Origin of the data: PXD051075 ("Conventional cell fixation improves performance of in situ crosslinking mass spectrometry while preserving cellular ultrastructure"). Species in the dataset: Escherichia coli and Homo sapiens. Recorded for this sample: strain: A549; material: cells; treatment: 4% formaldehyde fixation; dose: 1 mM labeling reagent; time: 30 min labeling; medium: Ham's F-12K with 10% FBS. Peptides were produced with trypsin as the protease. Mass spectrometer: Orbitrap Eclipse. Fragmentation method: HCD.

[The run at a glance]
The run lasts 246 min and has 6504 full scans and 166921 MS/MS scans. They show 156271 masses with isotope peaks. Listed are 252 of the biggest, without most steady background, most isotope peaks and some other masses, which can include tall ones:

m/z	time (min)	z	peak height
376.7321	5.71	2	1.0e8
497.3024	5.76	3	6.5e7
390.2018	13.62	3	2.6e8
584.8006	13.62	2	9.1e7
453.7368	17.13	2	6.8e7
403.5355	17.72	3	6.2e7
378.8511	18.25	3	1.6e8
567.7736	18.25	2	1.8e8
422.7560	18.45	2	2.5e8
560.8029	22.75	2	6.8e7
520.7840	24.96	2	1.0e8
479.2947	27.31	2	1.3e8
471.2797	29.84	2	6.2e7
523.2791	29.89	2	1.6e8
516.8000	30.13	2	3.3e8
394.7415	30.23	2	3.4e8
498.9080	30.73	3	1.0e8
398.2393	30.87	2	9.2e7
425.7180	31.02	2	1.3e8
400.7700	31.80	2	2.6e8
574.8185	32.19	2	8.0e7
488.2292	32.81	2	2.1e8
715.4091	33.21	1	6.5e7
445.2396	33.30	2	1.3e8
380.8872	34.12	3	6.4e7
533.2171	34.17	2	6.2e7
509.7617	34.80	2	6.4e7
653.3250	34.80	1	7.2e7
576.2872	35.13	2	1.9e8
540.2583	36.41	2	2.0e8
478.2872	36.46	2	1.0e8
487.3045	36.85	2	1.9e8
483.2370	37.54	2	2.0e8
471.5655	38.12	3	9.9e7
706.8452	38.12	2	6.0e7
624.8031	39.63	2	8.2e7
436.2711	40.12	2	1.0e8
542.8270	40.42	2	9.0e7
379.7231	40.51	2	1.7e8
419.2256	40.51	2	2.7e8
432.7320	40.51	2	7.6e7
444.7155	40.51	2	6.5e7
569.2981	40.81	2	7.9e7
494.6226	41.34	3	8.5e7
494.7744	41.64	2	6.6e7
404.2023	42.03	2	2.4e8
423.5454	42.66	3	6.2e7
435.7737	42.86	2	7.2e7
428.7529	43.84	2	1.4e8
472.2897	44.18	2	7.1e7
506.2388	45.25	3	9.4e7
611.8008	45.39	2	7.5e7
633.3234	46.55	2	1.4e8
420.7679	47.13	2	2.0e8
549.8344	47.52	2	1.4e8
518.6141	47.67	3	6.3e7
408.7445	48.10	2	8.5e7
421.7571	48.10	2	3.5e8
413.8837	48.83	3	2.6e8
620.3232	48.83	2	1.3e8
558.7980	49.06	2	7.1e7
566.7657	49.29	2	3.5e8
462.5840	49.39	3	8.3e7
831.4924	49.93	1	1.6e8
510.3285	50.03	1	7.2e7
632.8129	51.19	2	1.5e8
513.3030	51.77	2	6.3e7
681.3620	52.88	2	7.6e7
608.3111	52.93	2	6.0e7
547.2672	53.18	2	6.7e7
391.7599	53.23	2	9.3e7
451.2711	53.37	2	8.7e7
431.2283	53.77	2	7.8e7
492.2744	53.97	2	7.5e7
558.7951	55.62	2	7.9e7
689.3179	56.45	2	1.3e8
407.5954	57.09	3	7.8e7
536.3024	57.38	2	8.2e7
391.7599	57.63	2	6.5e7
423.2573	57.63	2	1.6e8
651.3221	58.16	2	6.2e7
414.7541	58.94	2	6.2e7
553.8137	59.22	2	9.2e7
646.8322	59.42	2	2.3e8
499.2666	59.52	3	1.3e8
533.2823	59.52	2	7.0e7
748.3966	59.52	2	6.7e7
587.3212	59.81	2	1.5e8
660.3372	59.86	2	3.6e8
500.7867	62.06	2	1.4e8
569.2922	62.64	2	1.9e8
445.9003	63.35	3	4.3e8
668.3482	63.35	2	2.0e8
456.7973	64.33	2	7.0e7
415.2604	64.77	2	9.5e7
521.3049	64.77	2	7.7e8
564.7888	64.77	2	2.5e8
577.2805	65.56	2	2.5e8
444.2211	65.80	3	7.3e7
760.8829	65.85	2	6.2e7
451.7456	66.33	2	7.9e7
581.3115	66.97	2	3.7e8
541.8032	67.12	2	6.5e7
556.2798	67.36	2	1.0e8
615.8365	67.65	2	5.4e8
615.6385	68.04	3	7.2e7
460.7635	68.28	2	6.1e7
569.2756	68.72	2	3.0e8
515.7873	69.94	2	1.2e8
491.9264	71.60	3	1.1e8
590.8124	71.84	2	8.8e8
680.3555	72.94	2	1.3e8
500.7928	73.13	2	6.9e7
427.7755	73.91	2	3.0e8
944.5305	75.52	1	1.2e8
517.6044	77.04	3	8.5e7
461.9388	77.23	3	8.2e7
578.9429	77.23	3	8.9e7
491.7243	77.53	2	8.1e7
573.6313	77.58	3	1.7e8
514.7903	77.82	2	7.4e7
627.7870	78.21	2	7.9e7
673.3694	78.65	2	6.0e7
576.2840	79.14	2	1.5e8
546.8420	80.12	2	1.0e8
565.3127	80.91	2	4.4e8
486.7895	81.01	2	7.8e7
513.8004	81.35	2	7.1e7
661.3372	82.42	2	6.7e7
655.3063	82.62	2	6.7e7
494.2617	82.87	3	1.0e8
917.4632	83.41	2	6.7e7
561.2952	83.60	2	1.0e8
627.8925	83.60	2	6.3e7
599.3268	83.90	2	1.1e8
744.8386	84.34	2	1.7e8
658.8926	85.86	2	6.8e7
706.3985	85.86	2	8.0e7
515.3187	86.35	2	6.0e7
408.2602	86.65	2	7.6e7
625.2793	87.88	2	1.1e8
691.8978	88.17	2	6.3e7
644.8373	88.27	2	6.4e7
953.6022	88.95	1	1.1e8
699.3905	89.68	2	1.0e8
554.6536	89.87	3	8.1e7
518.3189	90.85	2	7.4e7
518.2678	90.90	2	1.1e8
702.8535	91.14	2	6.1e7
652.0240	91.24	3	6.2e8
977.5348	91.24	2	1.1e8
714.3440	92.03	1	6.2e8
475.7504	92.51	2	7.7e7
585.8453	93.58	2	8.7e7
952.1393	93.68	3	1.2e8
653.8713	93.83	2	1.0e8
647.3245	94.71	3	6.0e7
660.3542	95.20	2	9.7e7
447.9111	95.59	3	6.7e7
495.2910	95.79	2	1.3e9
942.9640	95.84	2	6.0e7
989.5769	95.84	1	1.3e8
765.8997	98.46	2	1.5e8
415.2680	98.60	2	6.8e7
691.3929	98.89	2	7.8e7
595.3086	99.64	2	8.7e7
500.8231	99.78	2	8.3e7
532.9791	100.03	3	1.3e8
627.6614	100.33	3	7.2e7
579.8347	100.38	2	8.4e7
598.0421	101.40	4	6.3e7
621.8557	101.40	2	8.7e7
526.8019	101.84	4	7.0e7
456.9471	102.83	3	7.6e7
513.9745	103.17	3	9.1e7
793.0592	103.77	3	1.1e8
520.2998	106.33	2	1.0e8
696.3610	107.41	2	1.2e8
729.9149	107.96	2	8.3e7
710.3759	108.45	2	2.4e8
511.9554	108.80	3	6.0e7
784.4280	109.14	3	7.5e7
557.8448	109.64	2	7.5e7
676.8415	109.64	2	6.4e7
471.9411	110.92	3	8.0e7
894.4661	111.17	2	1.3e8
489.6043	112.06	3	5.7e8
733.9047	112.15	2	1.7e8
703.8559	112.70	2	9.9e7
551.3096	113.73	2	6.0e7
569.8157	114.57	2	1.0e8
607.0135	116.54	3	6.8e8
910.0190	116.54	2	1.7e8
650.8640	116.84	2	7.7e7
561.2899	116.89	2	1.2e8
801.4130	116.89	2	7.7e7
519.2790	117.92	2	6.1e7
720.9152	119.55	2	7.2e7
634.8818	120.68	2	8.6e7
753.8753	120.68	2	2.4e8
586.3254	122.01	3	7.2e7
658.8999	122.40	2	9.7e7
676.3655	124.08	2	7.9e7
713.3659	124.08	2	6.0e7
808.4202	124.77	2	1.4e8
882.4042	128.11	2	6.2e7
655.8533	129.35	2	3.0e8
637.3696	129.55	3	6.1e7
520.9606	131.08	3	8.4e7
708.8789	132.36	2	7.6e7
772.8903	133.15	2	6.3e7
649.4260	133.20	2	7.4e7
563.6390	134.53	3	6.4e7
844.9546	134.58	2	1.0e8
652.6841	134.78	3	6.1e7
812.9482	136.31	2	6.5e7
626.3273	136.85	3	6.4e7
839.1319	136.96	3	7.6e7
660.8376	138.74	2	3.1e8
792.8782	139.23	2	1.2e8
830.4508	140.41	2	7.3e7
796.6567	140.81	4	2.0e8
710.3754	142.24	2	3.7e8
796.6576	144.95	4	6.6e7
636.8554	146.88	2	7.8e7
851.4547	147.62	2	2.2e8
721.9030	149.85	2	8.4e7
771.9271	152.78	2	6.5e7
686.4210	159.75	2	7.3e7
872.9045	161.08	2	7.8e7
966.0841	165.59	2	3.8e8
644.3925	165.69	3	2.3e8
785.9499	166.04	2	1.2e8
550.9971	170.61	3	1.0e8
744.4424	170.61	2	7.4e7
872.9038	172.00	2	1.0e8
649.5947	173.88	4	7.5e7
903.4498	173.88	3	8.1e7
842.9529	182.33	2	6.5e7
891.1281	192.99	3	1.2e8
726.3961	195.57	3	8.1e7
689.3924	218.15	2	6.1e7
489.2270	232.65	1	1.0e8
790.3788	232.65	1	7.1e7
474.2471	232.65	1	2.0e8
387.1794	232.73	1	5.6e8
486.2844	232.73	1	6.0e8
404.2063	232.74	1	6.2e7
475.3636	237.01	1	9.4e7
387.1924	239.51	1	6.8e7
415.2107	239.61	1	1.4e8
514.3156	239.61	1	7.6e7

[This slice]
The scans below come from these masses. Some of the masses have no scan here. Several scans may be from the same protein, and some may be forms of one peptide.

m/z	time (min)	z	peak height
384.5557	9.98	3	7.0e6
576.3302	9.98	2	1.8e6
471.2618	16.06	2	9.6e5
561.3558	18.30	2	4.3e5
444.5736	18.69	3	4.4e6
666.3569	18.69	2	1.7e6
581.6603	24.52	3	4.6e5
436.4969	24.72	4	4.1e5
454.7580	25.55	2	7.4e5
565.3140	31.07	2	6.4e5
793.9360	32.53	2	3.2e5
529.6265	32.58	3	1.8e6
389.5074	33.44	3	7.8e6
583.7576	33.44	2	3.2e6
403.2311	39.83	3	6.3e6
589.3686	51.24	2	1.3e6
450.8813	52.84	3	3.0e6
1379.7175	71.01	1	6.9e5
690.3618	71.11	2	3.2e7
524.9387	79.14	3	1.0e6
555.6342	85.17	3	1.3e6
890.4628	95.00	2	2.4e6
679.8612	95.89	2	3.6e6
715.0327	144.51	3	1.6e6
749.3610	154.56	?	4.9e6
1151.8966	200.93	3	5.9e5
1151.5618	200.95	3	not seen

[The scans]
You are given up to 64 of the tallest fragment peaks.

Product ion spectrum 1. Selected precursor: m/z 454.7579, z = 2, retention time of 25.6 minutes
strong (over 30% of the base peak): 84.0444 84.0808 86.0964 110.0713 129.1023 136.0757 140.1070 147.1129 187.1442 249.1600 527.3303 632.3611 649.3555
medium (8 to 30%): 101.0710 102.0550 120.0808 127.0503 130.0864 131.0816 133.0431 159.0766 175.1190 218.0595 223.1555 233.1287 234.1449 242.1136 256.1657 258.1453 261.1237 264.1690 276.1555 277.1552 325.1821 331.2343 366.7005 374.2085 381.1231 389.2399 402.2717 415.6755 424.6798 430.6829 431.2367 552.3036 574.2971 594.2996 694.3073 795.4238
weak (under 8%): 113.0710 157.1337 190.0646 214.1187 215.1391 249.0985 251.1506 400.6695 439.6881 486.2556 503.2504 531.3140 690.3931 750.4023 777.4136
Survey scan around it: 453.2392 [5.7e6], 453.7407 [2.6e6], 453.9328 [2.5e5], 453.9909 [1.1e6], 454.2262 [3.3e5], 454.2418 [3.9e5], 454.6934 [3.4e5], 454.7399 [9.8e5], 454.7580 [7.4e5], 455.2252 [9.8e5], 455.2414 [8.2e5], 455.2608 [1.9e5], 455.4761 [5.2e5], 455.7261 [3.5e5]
Sequence: IYTEAK(+56.03)K, 90%
Source protein: Histone H1.10 (H1-10, Q92522)
Fragment ions: y1 +K (147.1129), y2 +K(+56.03) (331.2343), y3 +A (402.2717), y4 +E (531.3140), y5 +T (632.3611), y6 +Y (795.4238), b2 +IY (277.1552), y1-H2O (129.1023), y1-NH3 (130.0864), y6-H2O (777.4136), a2 (249.1600), int(TEAK(+56.03)) (486.2556), imm. E-H2O (84.0444), imm. K-NH3 (84.0808), imm. L/I (86.0964), imm. E (102.0550), imm. Y (136.0757)

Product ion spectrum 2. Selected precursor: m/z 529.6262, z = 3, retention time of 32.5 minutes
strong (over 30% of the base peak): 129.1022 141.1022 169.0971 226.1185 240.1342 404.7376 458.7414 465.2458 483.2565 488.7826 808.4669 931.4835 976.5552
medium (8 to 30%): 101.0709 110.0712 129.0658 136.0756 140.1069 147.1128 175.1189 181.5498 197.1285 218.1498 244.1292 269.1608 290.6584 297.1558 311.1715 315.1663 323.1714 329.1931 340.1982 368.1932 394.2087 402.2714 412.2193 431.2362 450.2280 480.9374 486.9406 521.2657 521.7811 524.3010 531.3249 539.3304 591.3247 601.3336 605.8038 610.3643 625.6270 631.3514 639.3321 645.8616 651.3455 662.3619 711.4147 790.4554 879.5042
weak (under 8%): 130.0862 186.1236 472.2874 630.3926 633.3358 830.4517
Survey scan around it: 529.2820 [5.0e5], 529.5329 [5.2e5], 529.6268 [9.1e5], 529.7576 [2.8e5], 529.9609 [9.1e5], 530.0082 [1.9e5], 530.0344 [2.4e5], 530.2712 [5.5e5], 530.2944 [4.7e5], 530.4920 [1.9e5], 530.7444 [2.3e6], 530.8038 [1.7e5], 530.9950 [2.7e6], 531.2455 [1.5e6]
Sequence: GAPAAATAPAPTAHK(+56.03)AK, 90%
Source protein: Histone H1.10 (H1-10, Q92522)
Fragment ions: y1 +K (147.1128), y2 +A (218.1498), y3 +K(+56.03) (402.2714), y4 +H (539.3304), y5 +A (610.3643), y6 +T (711.4147), y7 +P (808.4669), y7^2 (404.7376), y8 +A (879.5042), y9 +P (976.5552), y9^2 (488.7826), y10^2 +A (524.3010), y13^2 +AAT (645.8616), y15^3 +PA (486.9406), b2 +GA (129.0658), b3 +P (226.1185), b4 +A (297.1558), b5 +A (368.1932), y1-H2O (129.1022), y1-NH3 (130.0862), y7-H2O (790.4554), y12-H2O^2 (601.3336), a2 (101.0709), a4 (269.1608), a5 (340.1982), int(AP-CO) (141.1022), int(AP) (169.0971), int(APA) (240.1342), int(AAT) (244.1292), int(APAA) (311.1715), int(AAAT) (315.1663), int(PAAAT) (412.2193), int(PAAATA) (483.2565), int(PTAHK(+56.03)) (591.3247), int(PTAHK(+56.03)A) (662.3619), imm. H (110.0712)

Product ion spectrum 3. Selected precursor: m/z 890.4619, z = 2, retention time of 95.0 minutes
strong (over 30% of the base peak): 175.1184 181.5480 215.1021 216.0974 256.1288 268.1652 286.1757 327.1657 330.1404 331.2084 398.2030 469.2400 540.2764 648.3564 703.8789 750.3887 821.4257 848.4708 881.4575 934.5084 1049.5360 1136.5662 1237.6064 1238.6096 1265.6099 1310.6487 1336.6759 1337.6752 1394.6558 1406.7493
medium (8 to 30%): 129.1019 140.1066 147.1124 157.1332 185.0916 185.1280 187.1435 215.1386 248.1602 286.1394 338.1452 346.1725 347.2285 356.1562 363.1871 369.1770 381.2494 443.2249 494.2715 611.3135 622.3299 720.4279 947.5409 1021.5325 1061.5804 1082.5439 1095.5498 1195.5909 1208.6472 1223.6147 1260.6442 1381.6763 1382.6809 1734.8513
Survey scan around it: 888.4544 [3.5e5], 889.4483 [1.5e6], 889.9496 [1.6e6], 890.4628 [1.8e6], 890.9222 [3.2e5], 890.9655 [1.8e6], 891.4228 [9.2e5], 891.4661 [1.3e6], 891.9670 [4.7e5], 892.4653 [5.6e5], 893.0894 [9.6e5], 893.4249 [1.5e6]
Sequence: STGGAPTFNVTVTK(+56.03)TDK, 40%
Source protein: Profilin-1 (PFN1, P07737), if the peptide is right
Fragment ions: y1 +K (147.1124), y3 +TD (363.1871), y5 +TK(+56.03) (648.3564), y7 +TV (848.4708), y8 +V (947.5409), y9 +N (1061.5804), y10 +F (1208.6472), y12 +PT (1406.7493), y12^2 (703.8789), y1-H2O (129.1019), b5-H2O (356.1562), prec-H2O^2 (881.4575)

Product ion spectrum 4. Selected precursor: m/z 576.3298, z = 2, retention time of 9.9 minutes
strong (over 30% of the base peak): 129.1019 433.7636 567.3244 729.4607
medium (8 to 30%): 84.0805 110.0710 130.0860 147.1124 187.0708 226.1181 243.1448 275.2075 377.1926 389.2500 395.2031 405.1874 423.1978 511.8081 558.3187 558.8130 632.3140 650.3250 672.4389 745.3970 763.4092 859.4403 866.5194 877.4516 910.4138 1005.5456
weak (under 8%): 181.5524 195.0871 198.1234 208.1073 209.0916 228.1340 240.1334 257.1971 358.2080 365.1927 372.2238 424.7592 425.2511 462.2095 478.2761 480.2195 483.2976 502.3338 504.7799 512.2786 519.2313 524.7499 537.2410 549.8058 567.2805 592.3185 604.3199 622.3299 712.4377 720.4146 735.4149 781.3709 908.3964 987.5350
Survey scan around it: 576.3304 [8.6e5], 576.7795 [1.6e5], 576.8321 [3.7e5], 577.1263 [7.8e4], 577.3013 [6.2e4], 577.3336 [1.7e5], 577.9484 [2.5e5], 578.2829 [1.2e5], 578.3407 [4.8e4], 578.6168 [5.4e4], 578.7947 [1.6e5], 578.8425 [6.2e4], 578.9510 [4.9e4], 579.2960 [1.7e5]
Sequence: EGVHGGLINKK, 99%
Source protein: Profilin-1 (PFN1, P07737)
Fragment ions: y1 +K (147.1124), y2 +K (275.2075), y3 +N (389.2500), y4 +I (502.3338), y6 +GL (672.4389), y7 +G (729.4607), y8 +H (866.5194), y8^2 (433.7636), y9^2 +V (483.2976), y10^2 +G (511.8081), b2 +EG (187.0708), b4 +VH (423.1978), b5 +G (480.2195), b6 +G (537.2410), b7 +L (650.3250), b8 +I (763.4092), b9 +N (877.4516), b10 +K (1005.5456), y1-H2O (129.1019), y1-NH3 (130.0860), y2-H2O (257.1971), y3-NH3 (372.2238), y7-NH3 (712.4377), y8-NH3^2 (425.2511), b4-H2O (405.1874), b5-H2O (462.2095), b6-H2O (519.2313), b7-H2O (632.3140), b8-H2O (745.3970), b9-H2O (859.4403), b10-H2O (987.5350), a4 (395.2031), a7 (622.3299), a8 (735.4149), prec-H2O^2 (567.3244), int(HG) (195.0871), int(IN) (228.1340), int(NK) (243.1448), int(HGGL) (365.1927), imm. K-NH3 (84.0805), imm. H (110.0710)

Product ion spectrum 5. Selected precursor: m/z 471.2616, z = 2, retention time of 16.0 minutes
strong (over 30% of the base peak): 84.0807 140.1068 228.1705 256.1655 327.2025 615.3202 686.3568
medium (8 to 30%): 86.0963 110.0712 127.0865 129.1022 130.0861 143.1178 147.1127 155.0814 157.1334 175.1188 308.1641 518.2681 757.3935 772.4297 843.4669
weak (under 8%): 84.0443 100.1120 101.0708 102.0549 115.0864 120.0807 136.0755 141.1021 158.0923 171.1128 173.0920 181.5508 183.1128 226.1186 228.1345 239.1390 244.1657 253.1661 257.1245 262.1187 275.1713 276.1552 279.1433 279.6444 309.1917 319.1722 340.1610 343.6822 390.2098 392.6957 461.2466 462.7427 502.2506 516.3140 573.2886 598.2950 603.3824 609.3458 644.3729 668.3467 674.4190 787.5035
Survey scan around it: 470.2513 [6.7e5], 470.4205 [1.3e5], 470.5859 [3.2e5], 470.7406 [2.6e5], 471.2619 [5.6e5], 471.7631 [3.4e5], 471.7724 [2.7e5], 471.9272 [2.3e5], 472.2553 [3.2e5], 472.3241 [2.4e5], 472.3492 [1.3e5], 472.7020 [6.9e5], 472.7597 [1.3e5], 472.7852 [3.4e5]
Sequence: K(+56.03)AAPGAAGSR, 85%
Source protein: Histone H1.10 (H1-10, Q92522)
Fragment ions: y1 +R (175.1188), y3 +GS (319.1722), y4 +A (390.2098), y5 +A (461.2466), y6 +G (518.2681), y7 +P (615.3202), y7^2 (308.1641), y8 +A (686.3568), y8^2 (343.6822), y9 +A (757.3935), b2 +K(+56.03)A (256.1655), b3 +A (327.2025), y1-NH3 (158.0923), y7-NH3 (598.2950), y8-H2O (668.3467), b2-NH3 (239.1390), b3-H2O (309.1917), a1 (157.1334), a2 (228.1705), int(PG-CO) (127.0865), int(PG) (155.0814), int(APG) (226.1186), int(GAAG) (257.1245)

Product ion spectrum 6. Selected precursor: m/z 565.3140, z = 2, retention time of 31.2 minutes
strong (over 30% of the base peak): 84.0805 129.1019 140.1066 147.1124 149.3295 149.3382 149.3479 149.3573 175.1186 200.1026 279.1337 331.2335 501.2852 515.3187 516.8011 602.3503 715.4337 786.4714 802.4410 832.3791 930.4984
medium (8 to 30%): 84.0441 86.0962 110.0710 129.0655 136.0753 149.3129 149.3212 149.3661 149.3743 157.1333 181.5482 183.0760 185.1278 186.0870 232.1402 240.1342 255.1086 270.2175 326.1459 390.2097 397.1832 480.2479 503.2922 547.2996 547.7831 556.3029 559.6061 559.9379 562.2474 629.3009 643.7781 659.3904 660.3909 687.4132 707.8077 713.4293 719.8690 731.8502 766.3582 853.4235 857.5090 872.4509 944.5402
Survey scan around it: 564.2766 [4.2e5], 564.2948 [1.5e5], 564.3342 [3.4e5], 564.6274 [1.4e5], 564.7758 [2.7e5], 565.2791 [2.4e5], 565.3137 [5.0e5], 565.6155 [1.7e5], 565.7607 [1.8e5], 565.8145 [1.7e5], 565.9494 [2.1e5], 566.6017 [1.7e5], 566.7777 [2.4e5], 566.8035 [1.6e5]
Sequence: AGGSAALSPSK(+56.03)K, 90%
Source protein: Histone H1.10 (H1-10, Q92522)
Fragment ions: y1 +K (147.1124), y2 +K(+56.03) (331.2335), y4 +PS (515.3187), y5 +S (602.3503), y6 +L (715.4337), y7 +A (786.4714), y8 +A (857.5090), y9 +S (944.5402), y10^2 +G (501.2852), b2 +AG (129.0655), b3 +G (186.0870), y1-H2O (129.1019), b4-H2O (255.1086), b5-H2O (326.1459), b6-H2O (397.1832), prec-H2O^2 (556.3029), imm. K-NH3 (84.0805), imm. L/I (86.0962)

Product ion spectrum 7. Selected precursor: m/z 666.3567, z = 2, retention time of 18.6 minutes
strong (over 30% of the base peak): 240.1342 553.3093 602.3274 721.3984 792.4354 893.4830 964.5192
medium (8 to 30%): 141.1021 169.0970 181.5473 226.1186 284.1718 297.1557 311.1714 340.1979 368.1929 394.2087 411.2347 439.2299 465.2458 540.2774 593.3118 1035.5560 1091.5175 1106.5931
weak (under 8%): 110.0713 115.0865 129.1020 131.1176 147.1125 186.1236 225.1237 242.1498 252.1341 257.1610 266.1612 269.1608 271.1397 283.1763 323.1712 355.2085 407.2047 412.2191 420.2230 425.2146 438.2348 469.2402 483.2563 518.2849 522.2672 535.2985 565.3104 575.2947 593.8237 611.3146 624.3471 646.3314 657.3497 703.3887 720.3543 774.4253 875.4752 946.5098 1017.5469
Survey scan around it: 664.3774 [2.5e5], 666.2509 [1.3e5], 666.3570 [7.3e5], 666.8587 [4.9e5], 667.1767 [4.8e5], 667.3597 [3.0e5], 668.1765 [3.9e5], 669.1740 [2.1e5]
Compared with scan 2, the neutral mass is about 255.16 Da lighter. Shared peaks include scan 2's b3, b4, b5 and y1. Moved by the same mass: that scan's y4 to 284.1718 (y2 here), y5 to 355.2085 (y3 here), y7 to 553.3093 (y5 here), y8 to 624.3471 (y6 here), y9 to 721.3984 (y7 here).
Sequence: GAPAAATAPAPTAHK, 99%
Source protein: Histone H1.10 (H1-10, Q92522)
Fragment ions: y1 +K (147.1125), y2 +H (284.1718), y3 +A (355.2085), y5 +PT (553.3093), y6 +A (624.3471), y7 +P (721.3984), y8 +A (792.4354), y9 +T (893.4830), y10 +A (964.5192), y11 +A (1035.5560), y11^2 (518.2849), y12 +A (1106.5931), y13^2 +P (602.3274), b3 +GAP (226.1186), b4 +A (297.1557), b5 +A (368.1929), b6 +A (439.2299), b7 +T (540.2774), b8 +A (611.3146), y1-H2O (129.1020), y2-H2O (266.1612), y5-H2O (535.2985), y7-H2O (703.3887), y8-H2O (774.4253), y9-H2O (875.4752), y10-H2O (946.5098), y11-H2O (1017.5469), b7-H2O (522.2672), a4 (269.1608), a5 (340.1979), a6 (411.2347), prec-H2O^2 (657.3497), int(AP-CO) (141.1021), int(AP) (169.0970), int(APA) (240.1342), int(APAA) (311.1714), int(PTAH) (407.2047), int(PAAAT) (412.2191), int(PAPTA) (438.2348), int(PAAATA) (483.2563), int(PAPTAH) (575.2947), imm. H (110.0713)

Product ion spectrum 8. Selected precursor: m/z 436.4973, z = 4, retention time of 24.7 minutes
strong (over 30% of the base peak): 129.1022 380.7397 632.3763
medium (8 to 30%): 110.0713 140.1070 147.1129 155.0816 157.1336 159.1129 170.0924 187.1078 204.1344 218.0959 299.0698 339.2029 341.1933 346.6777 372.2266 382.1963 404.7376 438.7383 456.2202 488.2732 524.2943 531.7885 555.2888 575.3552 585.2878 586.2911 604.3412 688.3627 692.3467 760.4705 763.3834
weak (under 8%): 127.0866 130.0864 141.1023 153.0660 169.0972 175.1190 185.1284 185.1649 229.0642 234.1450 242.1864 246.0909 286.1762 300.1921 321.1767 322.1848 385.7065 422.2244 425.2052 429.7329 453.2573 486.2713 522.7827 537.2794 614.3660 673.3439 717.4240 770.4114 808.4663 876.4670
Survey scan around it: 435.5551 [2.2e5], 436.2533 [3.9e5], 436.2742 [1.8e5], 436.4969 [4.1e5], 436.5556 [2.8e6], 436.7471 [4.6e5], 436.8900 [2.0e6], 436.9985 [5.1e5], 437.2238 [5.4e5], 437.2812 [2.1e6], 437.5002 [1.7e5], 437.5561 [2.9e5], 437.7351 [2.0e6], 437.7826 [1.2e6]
Sequence: RGAPAAATAPAPTAHK(+56.03)AK, 35% / DLAARNILLSESDVVK, 25%
Different peptides fit this precursor.
Source protein: Histone H1.10 (H1-10, Q92522), if the peptide is right
Fragment ions (first sequence): y1 +K (147.1129), y7 (808.4663), y7^2 (404.7376), b5 (453.2573), b6 +A (524.2943), y1-H2O (129.1022), y1-NH3 (130.0864), imm. H (110.0713)

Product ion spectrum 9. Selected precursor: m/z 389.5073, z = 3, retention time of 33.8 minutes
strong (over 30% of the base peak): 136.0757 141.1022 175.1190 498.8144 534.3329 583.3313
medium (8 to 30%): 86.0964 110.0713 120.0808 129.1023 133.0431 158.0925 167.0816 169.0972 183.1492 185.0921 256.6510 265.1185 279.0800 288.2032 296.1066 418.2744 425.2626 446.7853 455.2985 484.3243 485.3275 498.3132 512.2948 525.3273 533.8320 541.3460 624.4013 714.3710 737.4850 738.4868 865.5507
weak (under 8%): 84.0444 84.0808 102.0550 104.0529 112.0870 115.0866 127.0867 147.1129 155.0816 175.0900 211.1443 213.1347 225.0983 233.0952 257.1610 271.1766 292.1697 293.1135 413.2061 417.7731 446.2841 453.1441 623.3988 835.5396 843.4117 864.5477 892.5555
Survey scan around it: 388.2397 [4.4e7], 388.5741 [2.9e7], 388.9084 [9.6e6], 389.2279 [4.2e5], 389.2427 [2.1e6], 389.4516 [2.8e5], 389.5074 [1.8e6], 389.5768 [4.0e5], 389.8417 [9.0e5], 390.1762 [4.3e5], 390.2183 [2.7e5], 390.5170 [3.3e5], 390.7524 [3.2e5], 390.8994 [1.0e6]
Sequence: C(+57.02)YEMASHLR, 99%
Source protein: Profilin-1 (PFN1, P07737)
Fragment ions: y1 +R (175.1190), y2 +L (288.2032), y3 +H (425.2626), y3^2 (213.1347), y4 +S (512.2948), y4^2 (256.6510), y5 +A (583.3313), y5^2 (292.1697), y6 +M (714.3710), y7 +E (843.4117), b3 +C(+57.02)YE (453.1441), y1-NH3 (158.0925), y2-NH3 (271.1766), y7-H2O^2 (413.2061), a1 (133.0431), a2 (296.1066), imm. E-H2O (84.0444), imm. L/I (86.0964), imm. E (102.0550), imm. M (104.0529), imm. H (110.0713), imm. R-NH3 (112.0870), imm. Y (136.0757)

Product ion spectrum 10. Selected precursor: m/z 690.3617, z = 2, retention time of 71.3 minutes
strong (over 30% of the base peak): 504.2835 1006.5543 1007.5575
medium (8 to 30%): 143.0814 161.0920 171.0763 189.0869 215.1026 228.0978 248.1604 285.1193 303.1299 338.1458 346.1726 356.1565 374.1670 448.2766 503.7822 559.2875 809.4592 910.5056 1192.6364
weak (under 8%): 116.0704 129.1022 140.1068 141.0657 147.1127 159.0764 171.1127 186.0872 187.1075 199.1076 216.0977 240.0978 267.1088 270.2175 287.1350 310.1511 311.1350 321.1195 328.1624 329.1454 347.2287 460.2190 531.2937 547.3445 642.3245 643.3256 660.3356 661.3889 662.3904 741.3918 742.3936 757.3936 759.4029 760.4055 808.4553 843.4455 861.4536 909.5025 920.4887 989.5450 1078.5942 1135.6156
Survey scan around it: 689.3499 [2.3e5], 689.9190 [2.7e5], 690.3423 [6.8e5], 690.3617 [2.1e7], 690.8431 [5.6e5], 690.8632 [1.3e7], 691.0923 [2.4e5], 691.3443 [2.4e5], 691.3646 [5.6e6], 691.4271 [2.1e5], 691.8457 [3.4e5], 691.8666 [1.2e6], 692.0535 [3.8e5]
Sequence: STGGAPTFNVTVTK, 99%
Source protein: Profilin-1 (PFN1, P07737)
Fragment ions: y1 +K (147.1127), y2 +T (248.1604), y3 +V (347.2287), y4 +T (448.2766), y5 +V (547.3445), y6 +N (661.3889), y7 +F (808.4553), y8 +T (909.5025), y9 +P (1006.5543), y9^2 (503.7822), b2 +ST (189.0869), b4 +GG (303.1299), b5 +A (374.1670), y1-H2O (129.1022), b2-H2O (171.0763), b3-H2O (228.0978), b4-H2O (285.1193), b5-H2O (356.1565), a2 (161.0920), a5 (346.1726), int(GGA) (186.0872), int(TGG) (216.0977), int(TGGA) (287.1350), int(PTFN) (460.2190), int(PTFNV) (559.2875), int(PTFNVT) (660.3356)

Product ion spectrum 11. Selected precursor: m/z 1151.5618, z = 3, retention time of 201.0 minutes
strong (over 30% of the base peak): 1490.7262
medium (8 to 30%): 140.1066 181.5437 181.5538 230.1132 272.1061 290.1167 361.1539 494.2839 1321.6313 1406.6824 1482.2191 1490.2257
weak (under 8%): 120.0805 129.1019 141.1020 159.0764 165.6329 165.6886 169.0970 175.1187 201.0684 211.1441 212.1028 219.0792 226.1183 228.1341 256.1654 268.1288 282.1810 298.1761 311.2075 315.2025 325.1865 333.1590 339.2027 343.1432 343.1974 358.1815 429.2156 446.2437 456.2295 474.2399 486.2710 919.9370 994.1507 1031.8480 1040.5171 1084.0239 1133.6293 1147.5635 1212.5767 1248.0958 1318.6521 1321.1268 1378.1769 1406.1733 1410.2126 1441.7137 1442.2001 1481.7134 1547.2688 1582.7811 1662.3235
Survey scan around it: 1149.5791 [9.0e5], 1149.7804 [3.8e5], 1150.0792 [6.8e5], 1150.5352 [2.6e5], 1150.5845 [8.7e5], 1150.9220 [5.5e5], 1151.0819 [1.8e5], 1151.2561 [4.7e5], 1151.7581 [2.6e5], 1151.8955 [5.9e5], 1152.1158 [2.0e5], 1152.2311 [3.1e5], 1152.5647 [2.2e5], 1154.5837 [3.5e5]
Sequence: MSAALPAGLFAEQSLQALQQELAWEC(+57.02)DYRR, 90%
Source protein: Atypical kinase COQ8B, mitochondrial (COQ8B, Q96D53)
Fragment ions: y1 +R (175.1187), y3 +YR (494.2839), y18^2 (1147.5635), y21^2 +FAE (1321.1268), y23^2 +GL (1406.1733), y24^2 +A (1441.7137), y25^2 +P (1490.2257), b2 +MS (219.0792), b3 +A (290.1167), b4 +A (361.1539), b5 +L (474.2399), y25-NH3^2 (1481.7134), b2-H2O (201.0684), b3-H2O (272.1061), b4-H2O (343.1432), b5-H2O (456.2295), a4 (333.1590), a5 (446.2437), int(SAA-H2O) (212.1028), int(PAG) (226.1183), int(SAA) (230.1132), int(AAL) (256.1654), int(ALP) (282.1810), int(LPAG) (339.2027), int(SAAL) (343.1974), int(PAGLF) (486.2710), imm. F (120.0805), y21^2 iso1 (1321.6313), y25-NH3^2 iso1 (1482.2191)

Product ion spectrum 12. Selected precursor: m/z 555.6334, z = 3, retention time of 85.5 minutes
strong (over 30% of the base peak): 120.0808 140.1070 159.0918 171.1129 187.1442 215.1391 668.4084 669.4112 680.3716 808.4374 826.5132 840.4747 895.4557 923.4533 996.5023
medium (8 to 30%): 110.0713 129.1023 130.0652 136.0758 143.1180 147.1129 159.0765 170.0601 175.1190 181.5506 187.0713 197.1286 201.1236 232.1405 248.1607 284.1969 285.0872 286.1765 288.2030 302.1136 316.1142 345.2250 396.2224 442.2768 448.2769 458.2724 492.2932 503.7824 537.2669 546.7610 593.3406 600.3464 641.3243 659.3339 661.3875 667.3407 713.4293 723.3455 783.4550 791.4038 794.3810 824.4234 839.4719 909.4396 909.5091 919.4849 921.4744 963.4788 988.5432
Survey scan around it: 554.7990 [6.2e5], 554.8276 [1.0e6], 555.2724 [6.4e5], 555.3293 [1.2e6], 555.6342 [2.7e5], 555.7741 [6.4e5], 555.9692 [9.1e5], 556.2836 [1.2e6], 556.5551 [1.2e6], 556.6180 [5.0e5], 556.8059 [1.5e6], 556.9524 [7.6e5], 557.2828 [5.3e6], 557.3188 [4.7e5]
Sequence: TK(+56.03)STGGAPTFNVTVTK, 40%
Source protein: Profilin-1 (PFN1, P07737), if the peptide is right
Fragment ions: y1 +K (147.1129), y2 +T (248.1607), y4 +TV (448.2769), y6 +NV (661.3875), y8 +TF (909.5091), y9^2 +P (503.7824), b2 +TK(+56.03) (286.1765), b7 (659.3339), y1-H2O (129.1023), y7-NH3^2 (396.2224), y9-H2O (988.5432), b7-H2O (641.3243), imm. F (120.0808)

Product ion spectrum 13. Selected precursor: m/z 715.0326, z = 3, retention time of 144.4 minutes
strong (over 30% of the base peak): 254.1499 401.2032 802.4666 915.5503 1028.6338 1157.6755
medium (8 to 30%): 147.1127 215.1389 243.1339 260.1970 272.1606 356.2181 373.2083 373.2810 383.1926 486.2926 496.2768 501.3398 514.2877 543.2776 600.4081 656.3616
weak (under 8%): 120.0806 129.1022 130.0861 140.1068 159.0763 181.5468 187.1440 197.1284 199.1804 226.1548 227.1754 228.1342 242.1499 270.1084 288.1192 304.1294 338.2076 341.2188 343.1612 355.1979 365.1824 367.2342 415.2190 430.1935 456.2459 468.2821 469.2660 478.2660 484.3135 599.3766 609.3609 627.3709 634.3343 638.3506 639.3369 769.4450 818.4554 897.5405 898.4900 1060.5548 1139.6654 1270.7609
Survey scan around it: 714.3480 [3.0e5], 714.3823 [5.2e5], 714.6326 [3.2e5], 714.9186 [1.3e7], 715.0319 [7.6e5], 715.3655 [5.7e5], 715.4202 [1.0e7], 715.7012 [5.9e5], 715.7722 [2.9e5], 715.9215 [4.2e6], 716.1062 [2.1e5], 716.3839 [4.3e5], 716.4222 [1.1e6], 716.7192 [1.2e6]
Sequence: SSFYVN(+0.98)GLTLGGQK(+56.03)C(+57.02)SVIR, 35%
Source protein: Profilin-1 (PFN1, P07737), if the peptide is right
Fragment ions: y5 (634.3343), y6 +K(+56.03) (818.4554), y9 +GGQ (1060.5548), b3-H2O (304.1294), imm. F (120.0806)

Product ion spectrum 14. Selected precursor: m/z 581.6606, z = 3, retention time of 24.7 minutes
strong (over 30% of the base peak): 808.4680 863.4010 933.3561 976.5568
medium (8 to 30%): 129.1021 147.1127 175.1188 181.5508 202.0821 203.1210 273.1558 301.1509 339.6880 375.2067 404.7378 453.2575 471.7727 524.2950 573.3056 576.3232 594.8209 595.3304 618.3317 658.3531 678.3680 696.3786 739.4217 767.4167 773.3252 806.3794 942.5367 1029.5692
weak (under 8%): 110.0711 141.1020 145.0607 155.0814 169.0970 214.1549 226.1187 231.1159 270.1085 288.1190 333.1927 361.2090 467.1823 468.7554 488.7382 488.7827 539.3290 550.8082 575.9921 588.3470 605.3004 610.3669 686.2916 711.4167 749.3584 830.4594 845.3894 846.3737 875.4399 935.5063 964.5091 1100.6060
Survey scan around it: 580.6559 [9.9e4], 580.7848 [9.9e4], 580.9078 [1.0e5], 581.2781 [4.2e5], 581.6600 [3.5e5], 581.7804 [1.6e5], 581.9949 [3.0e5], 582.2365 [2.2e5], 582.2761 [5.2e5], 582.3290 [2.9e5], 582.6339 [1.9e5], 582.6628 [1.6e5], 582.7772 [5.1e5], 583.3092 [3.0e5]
Compared with scan 2, the neutral mass is about 156.10 Da heavier. Shared peaks include scan 2's y1, y4, y5, y6, y7, y7^2, y9 and y9^2. Shifted by that mass: scan 2's b4 to 453.2575 (b5 here), b5 to 524.2950 (b6 here).
Sequence: RGAPAAATAPAPTAHK(+56.03)AK, 85%
Source protein: Histone H1.10 (H1-10, Q92522)
Fragment ions: y1 +K (147.1127), y4 +HK(+56.03)A (539.3290), y5 +A (610.3669), y6 +T (711.4167), y7 +P (808.4680), y7^2 (404.7378), y9 +PA (976.5568), y9^2 (488.7827), b5 (453.2575), b6 +A (524.2950), b7 +A (595.3304), b8 +T (696.3786), b9 +A (767.4167), b11 +PA (935.5063), y1-H2O (129.1021), b8-H2O (678.3680), b8-H2O^2 (339.6880), b9-H2O^2 (375.2067), a9 (739.4217), int(GAP) (226.1187), imm. H (110.0711)

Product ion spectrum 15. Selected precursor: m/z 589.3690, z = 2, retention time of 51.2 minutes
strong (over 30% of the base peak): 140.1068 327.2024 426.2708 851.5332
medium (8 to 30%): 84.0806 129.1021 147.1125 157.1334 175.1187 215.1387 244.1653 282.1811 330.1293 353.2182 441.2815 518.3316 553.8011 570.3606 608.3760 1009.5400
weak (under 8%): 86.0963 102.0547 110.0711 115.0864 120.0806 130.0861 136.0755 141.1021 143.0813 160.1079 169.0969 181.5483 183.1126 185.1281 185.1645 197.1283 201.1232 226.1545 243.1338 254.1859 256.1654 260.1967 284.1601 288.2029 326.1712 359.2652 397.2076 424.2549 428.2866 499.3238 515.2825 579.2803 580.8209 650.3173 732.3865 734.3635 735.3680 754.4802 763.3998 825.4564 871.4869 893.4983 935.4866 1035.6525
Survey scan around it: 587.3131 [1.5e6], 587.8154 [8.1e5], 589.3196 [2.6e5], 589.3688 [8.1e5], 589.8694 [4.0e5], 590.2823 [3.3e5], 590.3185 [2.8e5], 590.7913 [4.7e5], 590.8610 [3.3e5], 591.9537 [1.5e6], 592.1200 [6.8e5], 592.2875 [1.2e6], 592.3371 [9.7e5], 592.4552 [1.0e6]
Sequence: AAK(+56.03)PSVPKVPK, 90%
Source protein: Histone H1.10 (H1-10, Q92522)
Fragment ions: y1 +K (147.1125), y2 +P (244.1653), y7 (754.4802), y8 +P (851.5332), y8^2 (426.2708), y9 +K(+56.03) (1035.6525), y9^2 (518.3316), b2 +AA (143.0813), b3 +K(+56.03) (327.2024), b4 +P (424.2549), y1-H2O (129.1021), y1-NH3 (130.0861), y2-H2O (226.1545), a2 (115.0864), int(VP) (197.1283), int(K(+56.03)P-CO) (254.1859), int(AK(+56.03)) (256.1654), int(K(+56.03)P) (282.1811), int(PSV) (284.1601), int(AK(+56.03)P) (353.2182), int(PSVPKV) (608.3760), imm. K-NH3 (84.0806)

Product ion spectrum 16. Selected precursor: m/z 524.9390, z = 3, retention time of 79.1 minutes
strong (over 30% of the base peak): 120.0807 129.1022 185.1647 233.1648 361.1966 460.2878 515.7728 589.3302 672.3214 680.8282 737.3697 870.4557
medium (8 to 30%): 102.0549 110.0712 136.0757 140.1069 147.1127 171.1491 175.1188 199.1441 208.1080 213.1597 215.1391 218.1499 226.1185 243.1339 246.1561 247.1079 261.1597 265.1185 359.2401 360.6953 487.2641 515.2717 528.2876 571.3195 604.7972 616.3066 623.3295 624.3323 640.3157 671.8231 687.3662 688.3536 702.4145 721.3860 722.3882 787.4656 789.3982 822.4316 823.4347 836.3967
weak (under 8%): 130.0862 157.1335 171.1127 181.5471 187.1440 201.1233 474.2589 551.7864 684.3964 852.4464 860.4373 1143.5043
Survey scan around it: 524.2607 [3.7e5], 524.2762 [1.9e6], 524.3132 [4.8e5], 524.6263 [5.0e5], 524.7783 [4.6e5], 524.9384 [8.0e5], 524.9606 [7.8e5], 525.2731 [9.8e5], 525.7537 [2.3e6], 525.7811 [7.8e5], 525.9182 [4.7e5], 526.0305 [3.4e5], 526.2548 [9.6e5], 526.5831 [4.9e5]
Sequence: VLEEELGRDWQAK, 99%
Source protein: Atypical kinase COQ8B, mitochondrial (COQ8B, Q96D53)
Fragment ions: y1 +K (147.1127), y2 +A (218.1499), y7 (860.4373), y8^2 +L (487.2641), y9^2 +E (551.7864), y10^2 +E (616.3066), y11^2 +E (680.8282), y12^2 +L (737.3697), b2 +VL (213.1597), y1-H2O (129.1022), y1-NH3 (130.0862), y2-NH3 (201.1233), y11-H2O^2 (671.8231), y11-NH3^2 (672.3214), a2 (185.1647), imm. E (102.0549)

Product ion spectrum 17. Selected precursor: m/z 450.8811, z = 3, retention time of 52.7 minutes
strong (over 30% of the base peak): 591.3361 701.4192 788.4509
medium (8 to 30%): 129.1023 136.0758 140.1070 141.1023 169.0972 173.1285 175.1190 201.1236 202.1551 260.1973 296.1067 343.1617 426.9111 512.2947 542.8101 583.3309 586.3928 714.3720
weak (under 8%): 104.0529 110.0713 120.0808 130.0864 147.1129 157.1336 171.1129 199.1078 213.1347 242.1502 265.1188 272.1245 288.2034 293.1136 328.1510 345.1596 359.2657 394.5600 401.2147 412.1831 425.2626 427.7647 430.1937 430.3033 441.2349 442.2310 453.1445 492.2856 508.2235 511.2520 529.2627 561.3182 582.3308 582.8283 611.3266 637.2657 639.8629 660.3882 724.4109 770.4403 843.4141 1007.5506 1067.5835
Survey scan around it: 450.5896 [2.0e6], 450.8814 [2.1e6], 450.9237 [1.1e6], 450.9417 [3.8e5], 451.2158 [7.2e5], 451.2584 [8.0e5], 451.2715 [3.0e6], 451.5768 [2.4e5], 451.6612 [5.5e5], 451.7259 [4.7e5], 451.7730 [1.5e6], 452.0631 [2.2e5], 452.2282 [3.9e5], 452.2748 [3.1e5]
Relative to scan 9, this peptide measures about 184.12 Da heavier. Recurring here: that scan's y1, y2, y3, y3^2, y4, y5, y6 and y7. Shifted by that mass: scan 9's b3 to 637.2657 (b4 here).
Sequence: K(+56.03)C(+57.02)YEMASHLR, 90%
Source protein: Profilin-1 (PFN1, P07737)
Fragment ions: y1 +R (175.1190), y2 +L (288.2034), y3 +H (425.2626), y3^2 (213.1347), y4 +S (512.2947), y5 +A (583.3309), y6 +M (714.3720), y7 +E (843.4141), b2 +K(+56.03)C(+57.02) (345.1596), b3 +Y (508.2235), b4 +E (637.2657), a1 (157.1336), imm. M (104.0529), imm. H (110.0713), imm. Y (136.0758)

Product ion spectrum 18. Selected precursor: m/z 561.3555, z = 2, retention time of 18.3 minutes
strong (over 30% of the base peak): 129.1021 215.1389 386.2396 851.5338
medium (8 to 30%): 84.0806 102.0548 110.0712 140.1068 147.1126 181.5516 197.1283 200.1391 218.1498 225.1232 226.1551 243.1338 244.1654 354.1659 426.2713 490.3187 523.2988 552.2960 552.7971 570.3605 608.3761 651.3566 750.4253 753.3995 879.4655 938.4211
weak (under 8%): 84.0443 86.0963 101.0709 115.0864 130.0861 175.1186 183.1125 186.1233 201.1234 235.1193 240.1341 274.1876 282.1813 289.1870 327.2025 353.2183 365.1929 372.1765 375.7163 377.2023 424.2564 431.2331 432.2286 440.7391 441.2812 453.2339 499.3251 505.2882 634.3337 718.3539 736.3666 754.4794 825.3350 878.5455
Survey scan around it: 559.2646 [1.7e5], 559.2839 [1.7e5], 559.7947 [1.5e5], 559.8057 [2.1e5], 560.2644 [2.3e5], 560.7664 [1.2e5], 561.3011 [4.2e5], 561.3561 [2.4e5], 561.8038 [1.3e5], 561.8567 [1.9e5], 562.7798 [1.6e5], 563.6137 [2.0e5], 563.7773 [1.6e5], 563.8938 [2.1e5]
Compared with scan 15, the neutral mass is about 56.03 Da lighter. Shared peaks include scan 15's y1, y2, y7, y8 and y8^2. Moved by the same mass, divided by the ion's charge: scan 15's y9^2 to 490.3187.
Sequence: AAKPSVPKVPK, 99%
Source protein: Histone H1.10 (H1-10, Q92522)
Fragment ions: y1 +K (147.1126), y2 +P (244.1654), y7 (754.4794), y8 +P (851.5338), y8^2 (426.2713), y9^2 +K (490.3187), b9 (878.5455), y1-H2O (129.1021), y1-NH3 (130.0861), y2-H2O (226.1551), a2 (115.0864), imm. K-NH3 (84.0806)

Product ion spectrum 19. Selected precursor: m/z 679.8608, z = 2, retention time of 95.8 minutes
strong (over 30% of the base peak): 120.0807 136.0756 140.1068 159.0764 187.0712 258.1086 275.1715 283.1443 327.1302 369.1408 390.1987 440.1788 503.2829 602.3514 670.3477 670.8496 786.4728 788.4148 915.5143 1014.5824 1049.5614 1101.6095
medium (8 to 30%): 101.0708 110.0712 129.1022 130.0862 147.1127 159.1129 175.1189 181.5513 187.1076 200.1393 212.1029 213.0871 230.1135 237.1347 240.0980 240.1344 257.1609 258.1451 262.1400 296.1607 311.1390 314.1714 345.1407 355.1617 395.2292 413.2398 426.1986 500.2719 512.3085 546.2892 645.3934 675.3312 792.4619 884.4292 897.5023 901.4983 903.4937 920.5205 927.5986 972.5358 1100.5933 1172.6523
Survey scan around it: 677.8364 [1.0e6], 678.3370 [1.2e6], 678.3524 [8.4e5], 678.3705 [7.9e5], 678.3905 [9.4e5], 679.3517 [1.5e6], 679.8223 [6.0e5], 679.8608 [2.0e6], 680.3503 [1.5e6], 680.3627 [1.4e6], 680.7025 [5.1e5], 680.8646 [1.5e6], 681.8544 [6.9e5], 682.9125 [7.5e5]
Sequence: KEGEEDLQGIIK, 90%
Source protein: Leucine-rich repeat transmembrane protein CCDC168 (CCDC168, Q8NDH2)
Fragment ions: y1 +K (147.1127), y7 (786.4728), y8 +E (915.5143), b2 +KE (258.1451), y1-H2O (129.1022), y1-NH3 (130.0862), y8-H2O (897.5023), b2-H2O (240.1344), b4-H2O (426.1986), prec-H2O^2 (670.8496), imm. Q (101.0708)
Apparently also in the isolation window: QEQALLEEIER (2+, m/z 679.35): y1 (175.1189), b2 (258.1086), y4 (546.2892), y5 (675.3312), y6 (788.4148), y7 (901.4983), y8 (972.5358), y9 (1100.5933)

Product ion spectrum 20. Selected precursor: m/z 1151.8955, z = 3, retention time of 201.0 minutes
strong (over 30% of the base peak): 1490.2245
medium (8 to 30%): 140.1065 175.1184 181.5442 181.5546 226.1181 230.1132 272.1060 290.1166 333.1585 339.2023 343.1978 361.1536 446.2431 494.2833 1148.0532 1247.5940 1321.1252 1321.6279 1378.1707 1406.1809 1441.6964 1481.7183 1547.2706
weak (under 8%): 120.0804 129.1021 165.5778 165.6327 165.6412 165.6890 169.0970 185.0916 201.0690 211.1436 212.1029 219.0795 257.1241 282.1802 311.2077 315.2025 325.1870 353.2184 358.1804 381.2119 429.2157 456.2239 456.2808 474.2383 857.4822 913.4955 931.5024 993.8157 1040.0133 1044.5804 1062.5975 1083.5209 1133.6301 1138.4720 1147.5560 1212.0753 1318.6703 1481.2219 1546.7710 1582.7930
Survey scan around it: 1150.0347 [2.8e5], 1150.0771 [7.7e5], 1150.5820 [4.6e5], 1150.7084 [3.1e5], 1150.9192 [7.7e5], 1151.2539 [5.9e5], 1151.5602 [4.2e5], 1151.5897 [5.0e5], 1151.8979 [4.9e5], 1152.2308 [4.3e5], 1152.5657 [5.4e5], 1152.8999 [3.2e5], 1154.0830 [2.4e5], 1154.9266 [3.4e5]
Sequence: MSAALPAGLFAEQSLQALQQELAWEC(+57.02)DYRR at M+1, 90%
Source protein: Atypical kinase COQ8B, mitochondrial (COQ8B, Q96D53)
Fragment ions: y1 +R (175.1184), y3 +YR (494.2833), y16^2 (1040.0133), y17^2 +S (1083.5209), y18^2 +Q (1147.5560), y19^2 +E (1212.0753), y20^2 +A (1247.5940), y21^2 +F (1321.1252), y23^2 +GL (1406.1809), y24^2 +A (1441.6964), y25^2 +P (1490.2245), y26^2 +L (1546.7710), b2 +MS (219.0795), b3 +A (290.1166), b4 +A (361.1536), b5 +L (474.2383), y8-NH3 (1138.4720), y25-H2O^2 (1481.2219), y25-NH3^2 (1481.7183), b2-H2O (201.0690), b3-H2O (272.1060), b5-H2O (456.2239), a4 (333.1585), a5 (446.2431), int(PA) (169.0970), int(LP) (211.1436), int(SAA-H2O) (212.1029), int(PAG) (226.1181), int(SAA) (230.1132), int(QQ) (257.1241), int(ALP) (282.1802), int(LPAG) (339.2023), int(SAAL) (343.1978), int(AALP) (353.2184), imm. F (120.0804), y18^2 iso1 (1148.0532), y21^2 iso1 (1321.6279), y26^2 iso1 (1547.2706)

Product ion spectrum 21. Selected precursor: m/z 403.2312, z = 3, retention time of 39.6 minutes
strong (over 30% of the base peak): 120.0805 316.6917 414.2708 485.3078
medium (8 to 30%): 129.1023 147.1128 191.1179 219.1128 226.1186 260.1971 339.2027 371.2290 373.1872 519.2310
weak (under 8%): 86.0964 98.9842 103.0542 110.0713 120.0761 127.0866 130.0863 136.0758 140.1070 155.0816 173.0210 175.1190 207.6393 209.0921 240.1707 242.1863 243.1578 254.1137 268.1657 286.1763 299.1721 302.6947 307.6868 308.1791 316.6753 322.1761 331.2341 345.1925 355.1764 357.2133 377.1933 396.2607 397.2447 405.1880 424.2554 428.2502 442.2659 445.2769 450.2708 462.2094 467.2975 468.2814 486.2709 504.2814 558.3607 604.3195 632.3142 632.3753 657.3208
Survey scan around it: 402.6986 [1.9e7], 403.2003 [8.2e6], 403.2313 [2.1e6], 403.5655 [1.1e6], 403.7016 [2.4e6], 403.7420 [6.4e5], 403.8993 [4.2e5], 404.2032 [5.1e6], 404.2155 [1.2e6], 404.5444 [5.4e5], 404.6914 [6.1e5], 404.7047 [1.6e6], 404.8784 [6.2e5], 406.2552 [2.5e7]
Sequence: EGVHGGLINK(+56.03)K, 40%
Source protein: Profilin-1 (PFN1, P07737), if the peptide is right
Fragment ions: y1 +K (147.1128), y2 +K(+56.03) (331.2341), y3 +N (445.2769), y4 +I (558.3607), y1-H2O (129.1023), y1-NH3 (130.0863), y3-NH3 (428.2502), b4-H2O (405.1880), b5-H2O (462.2094), b6-H2O (519.2310), b7-H2O (632.3142), imm. L/I (86.0964), imm. H (110.0713)

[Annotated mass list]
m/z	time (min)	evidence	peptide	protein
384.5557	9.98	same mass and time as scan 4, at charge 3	EGVHGGLINKK	PFN1
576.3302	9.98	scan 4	EGVHGGLINKK	PFN1
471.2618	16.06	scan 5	K(+56.03)AAPGAAGSR	H1-10
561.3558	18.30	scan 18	AAKPSVPKVPK	H1-10
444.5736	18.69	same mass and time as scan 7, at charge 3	GAPAAATAPAPTAHK	H1-10
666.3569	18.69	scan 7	GAPAAATAPAPTAHK	H1-10
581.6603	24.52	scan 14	RGAPAAATAPAPTAHK(+56.03)AK	H1-10
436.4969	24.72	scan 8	RGAPAAATAPAPTAHK(+56.03)AK (only a guess)	H1-10, if the peptide is right
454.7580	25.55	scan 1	IYTEAK(+56.03)K	H1-10
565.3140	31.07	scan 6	AGGSAALSPSK(+56.03)K	H1-10
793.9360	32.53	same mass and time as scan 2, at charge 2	GAPAAATAPAPTAHK(+56.03)AK	H1-10
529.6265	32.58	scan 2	GAPAAATAPAPTAHK(+56.03)AK	H1-10
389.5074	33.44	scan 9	C(+57.02)YEMASHLR	PFN1
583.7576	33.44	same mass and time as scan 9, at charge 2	C(+57.02)YEMASHLR	PFN1
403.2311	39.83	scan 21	EGVHGGLINK(+56.03)K (only a guess)	PFN1, if the peptide is right
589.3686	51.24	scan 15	AAK(+56.03)PSVPKVPK	H1-10
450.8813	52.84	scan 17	K(+56.03)C(+57.02)YEMASHLR	PFN1
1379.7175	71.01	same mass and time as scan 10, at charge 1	STGGAPTFNVTVTK	PFN1
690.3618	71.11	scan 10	STGGAPTFNVTVTK	PFN1
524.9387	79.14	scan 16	VLEEELGRDWQAK	COQ8B
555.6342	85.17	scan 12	TK(+56.03)STGGAPTFNVTVTK (only a guess)	PFN1, if the peptide is right
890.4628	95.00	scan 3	STGGAPTFNVTVTK(+56.03)TDK (only a guess)	PFN1, if the peptide is right
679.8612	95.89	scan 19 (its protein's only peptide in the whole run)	KEGEEDLQGIIK	CCDC168 (rests on one peptide)
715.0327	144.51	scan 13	SSFYVN(+0.98)GLTLGGQK(+56.03)C(+57.02)SVIR (only a guess)	PFN1, if the peptide is right
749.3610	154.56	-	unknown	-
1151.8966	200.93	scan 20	MSAALPAGLFAEQSLQALQQELAWEC(+57.02)DYRR at M+1	COQ8B
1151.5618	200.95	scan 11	MSAALPAGLFAEQSLQALQQELAWEC(+57.02)DYRR	COQ8B

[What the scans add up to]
- Scans 1, 2, 5, 6, 7, 14, 15 and 18: 7 peptides of Histone H1.10 (H1-10, Q92522). These scans cover residues 24-35, 70-76, 128-155 and 200-210 of its 213 residues. Scan 8 may belong here too.
- Scans 4, 9, 10 and 17: 4 peptides of Profilin-1 (PFN1, P07737). These scans cover residues 92-105 and 117-136 of its 140 residues. Scans 3, 12, 13 and 21 may belong here too.
- Scans 11, 16 and 20: 2 peptides of Atypical kinase COQ8B, mitochondrial (COQ8B, Q96D53). These scans cover residues 194-206 and 260-289 of its 544 residues.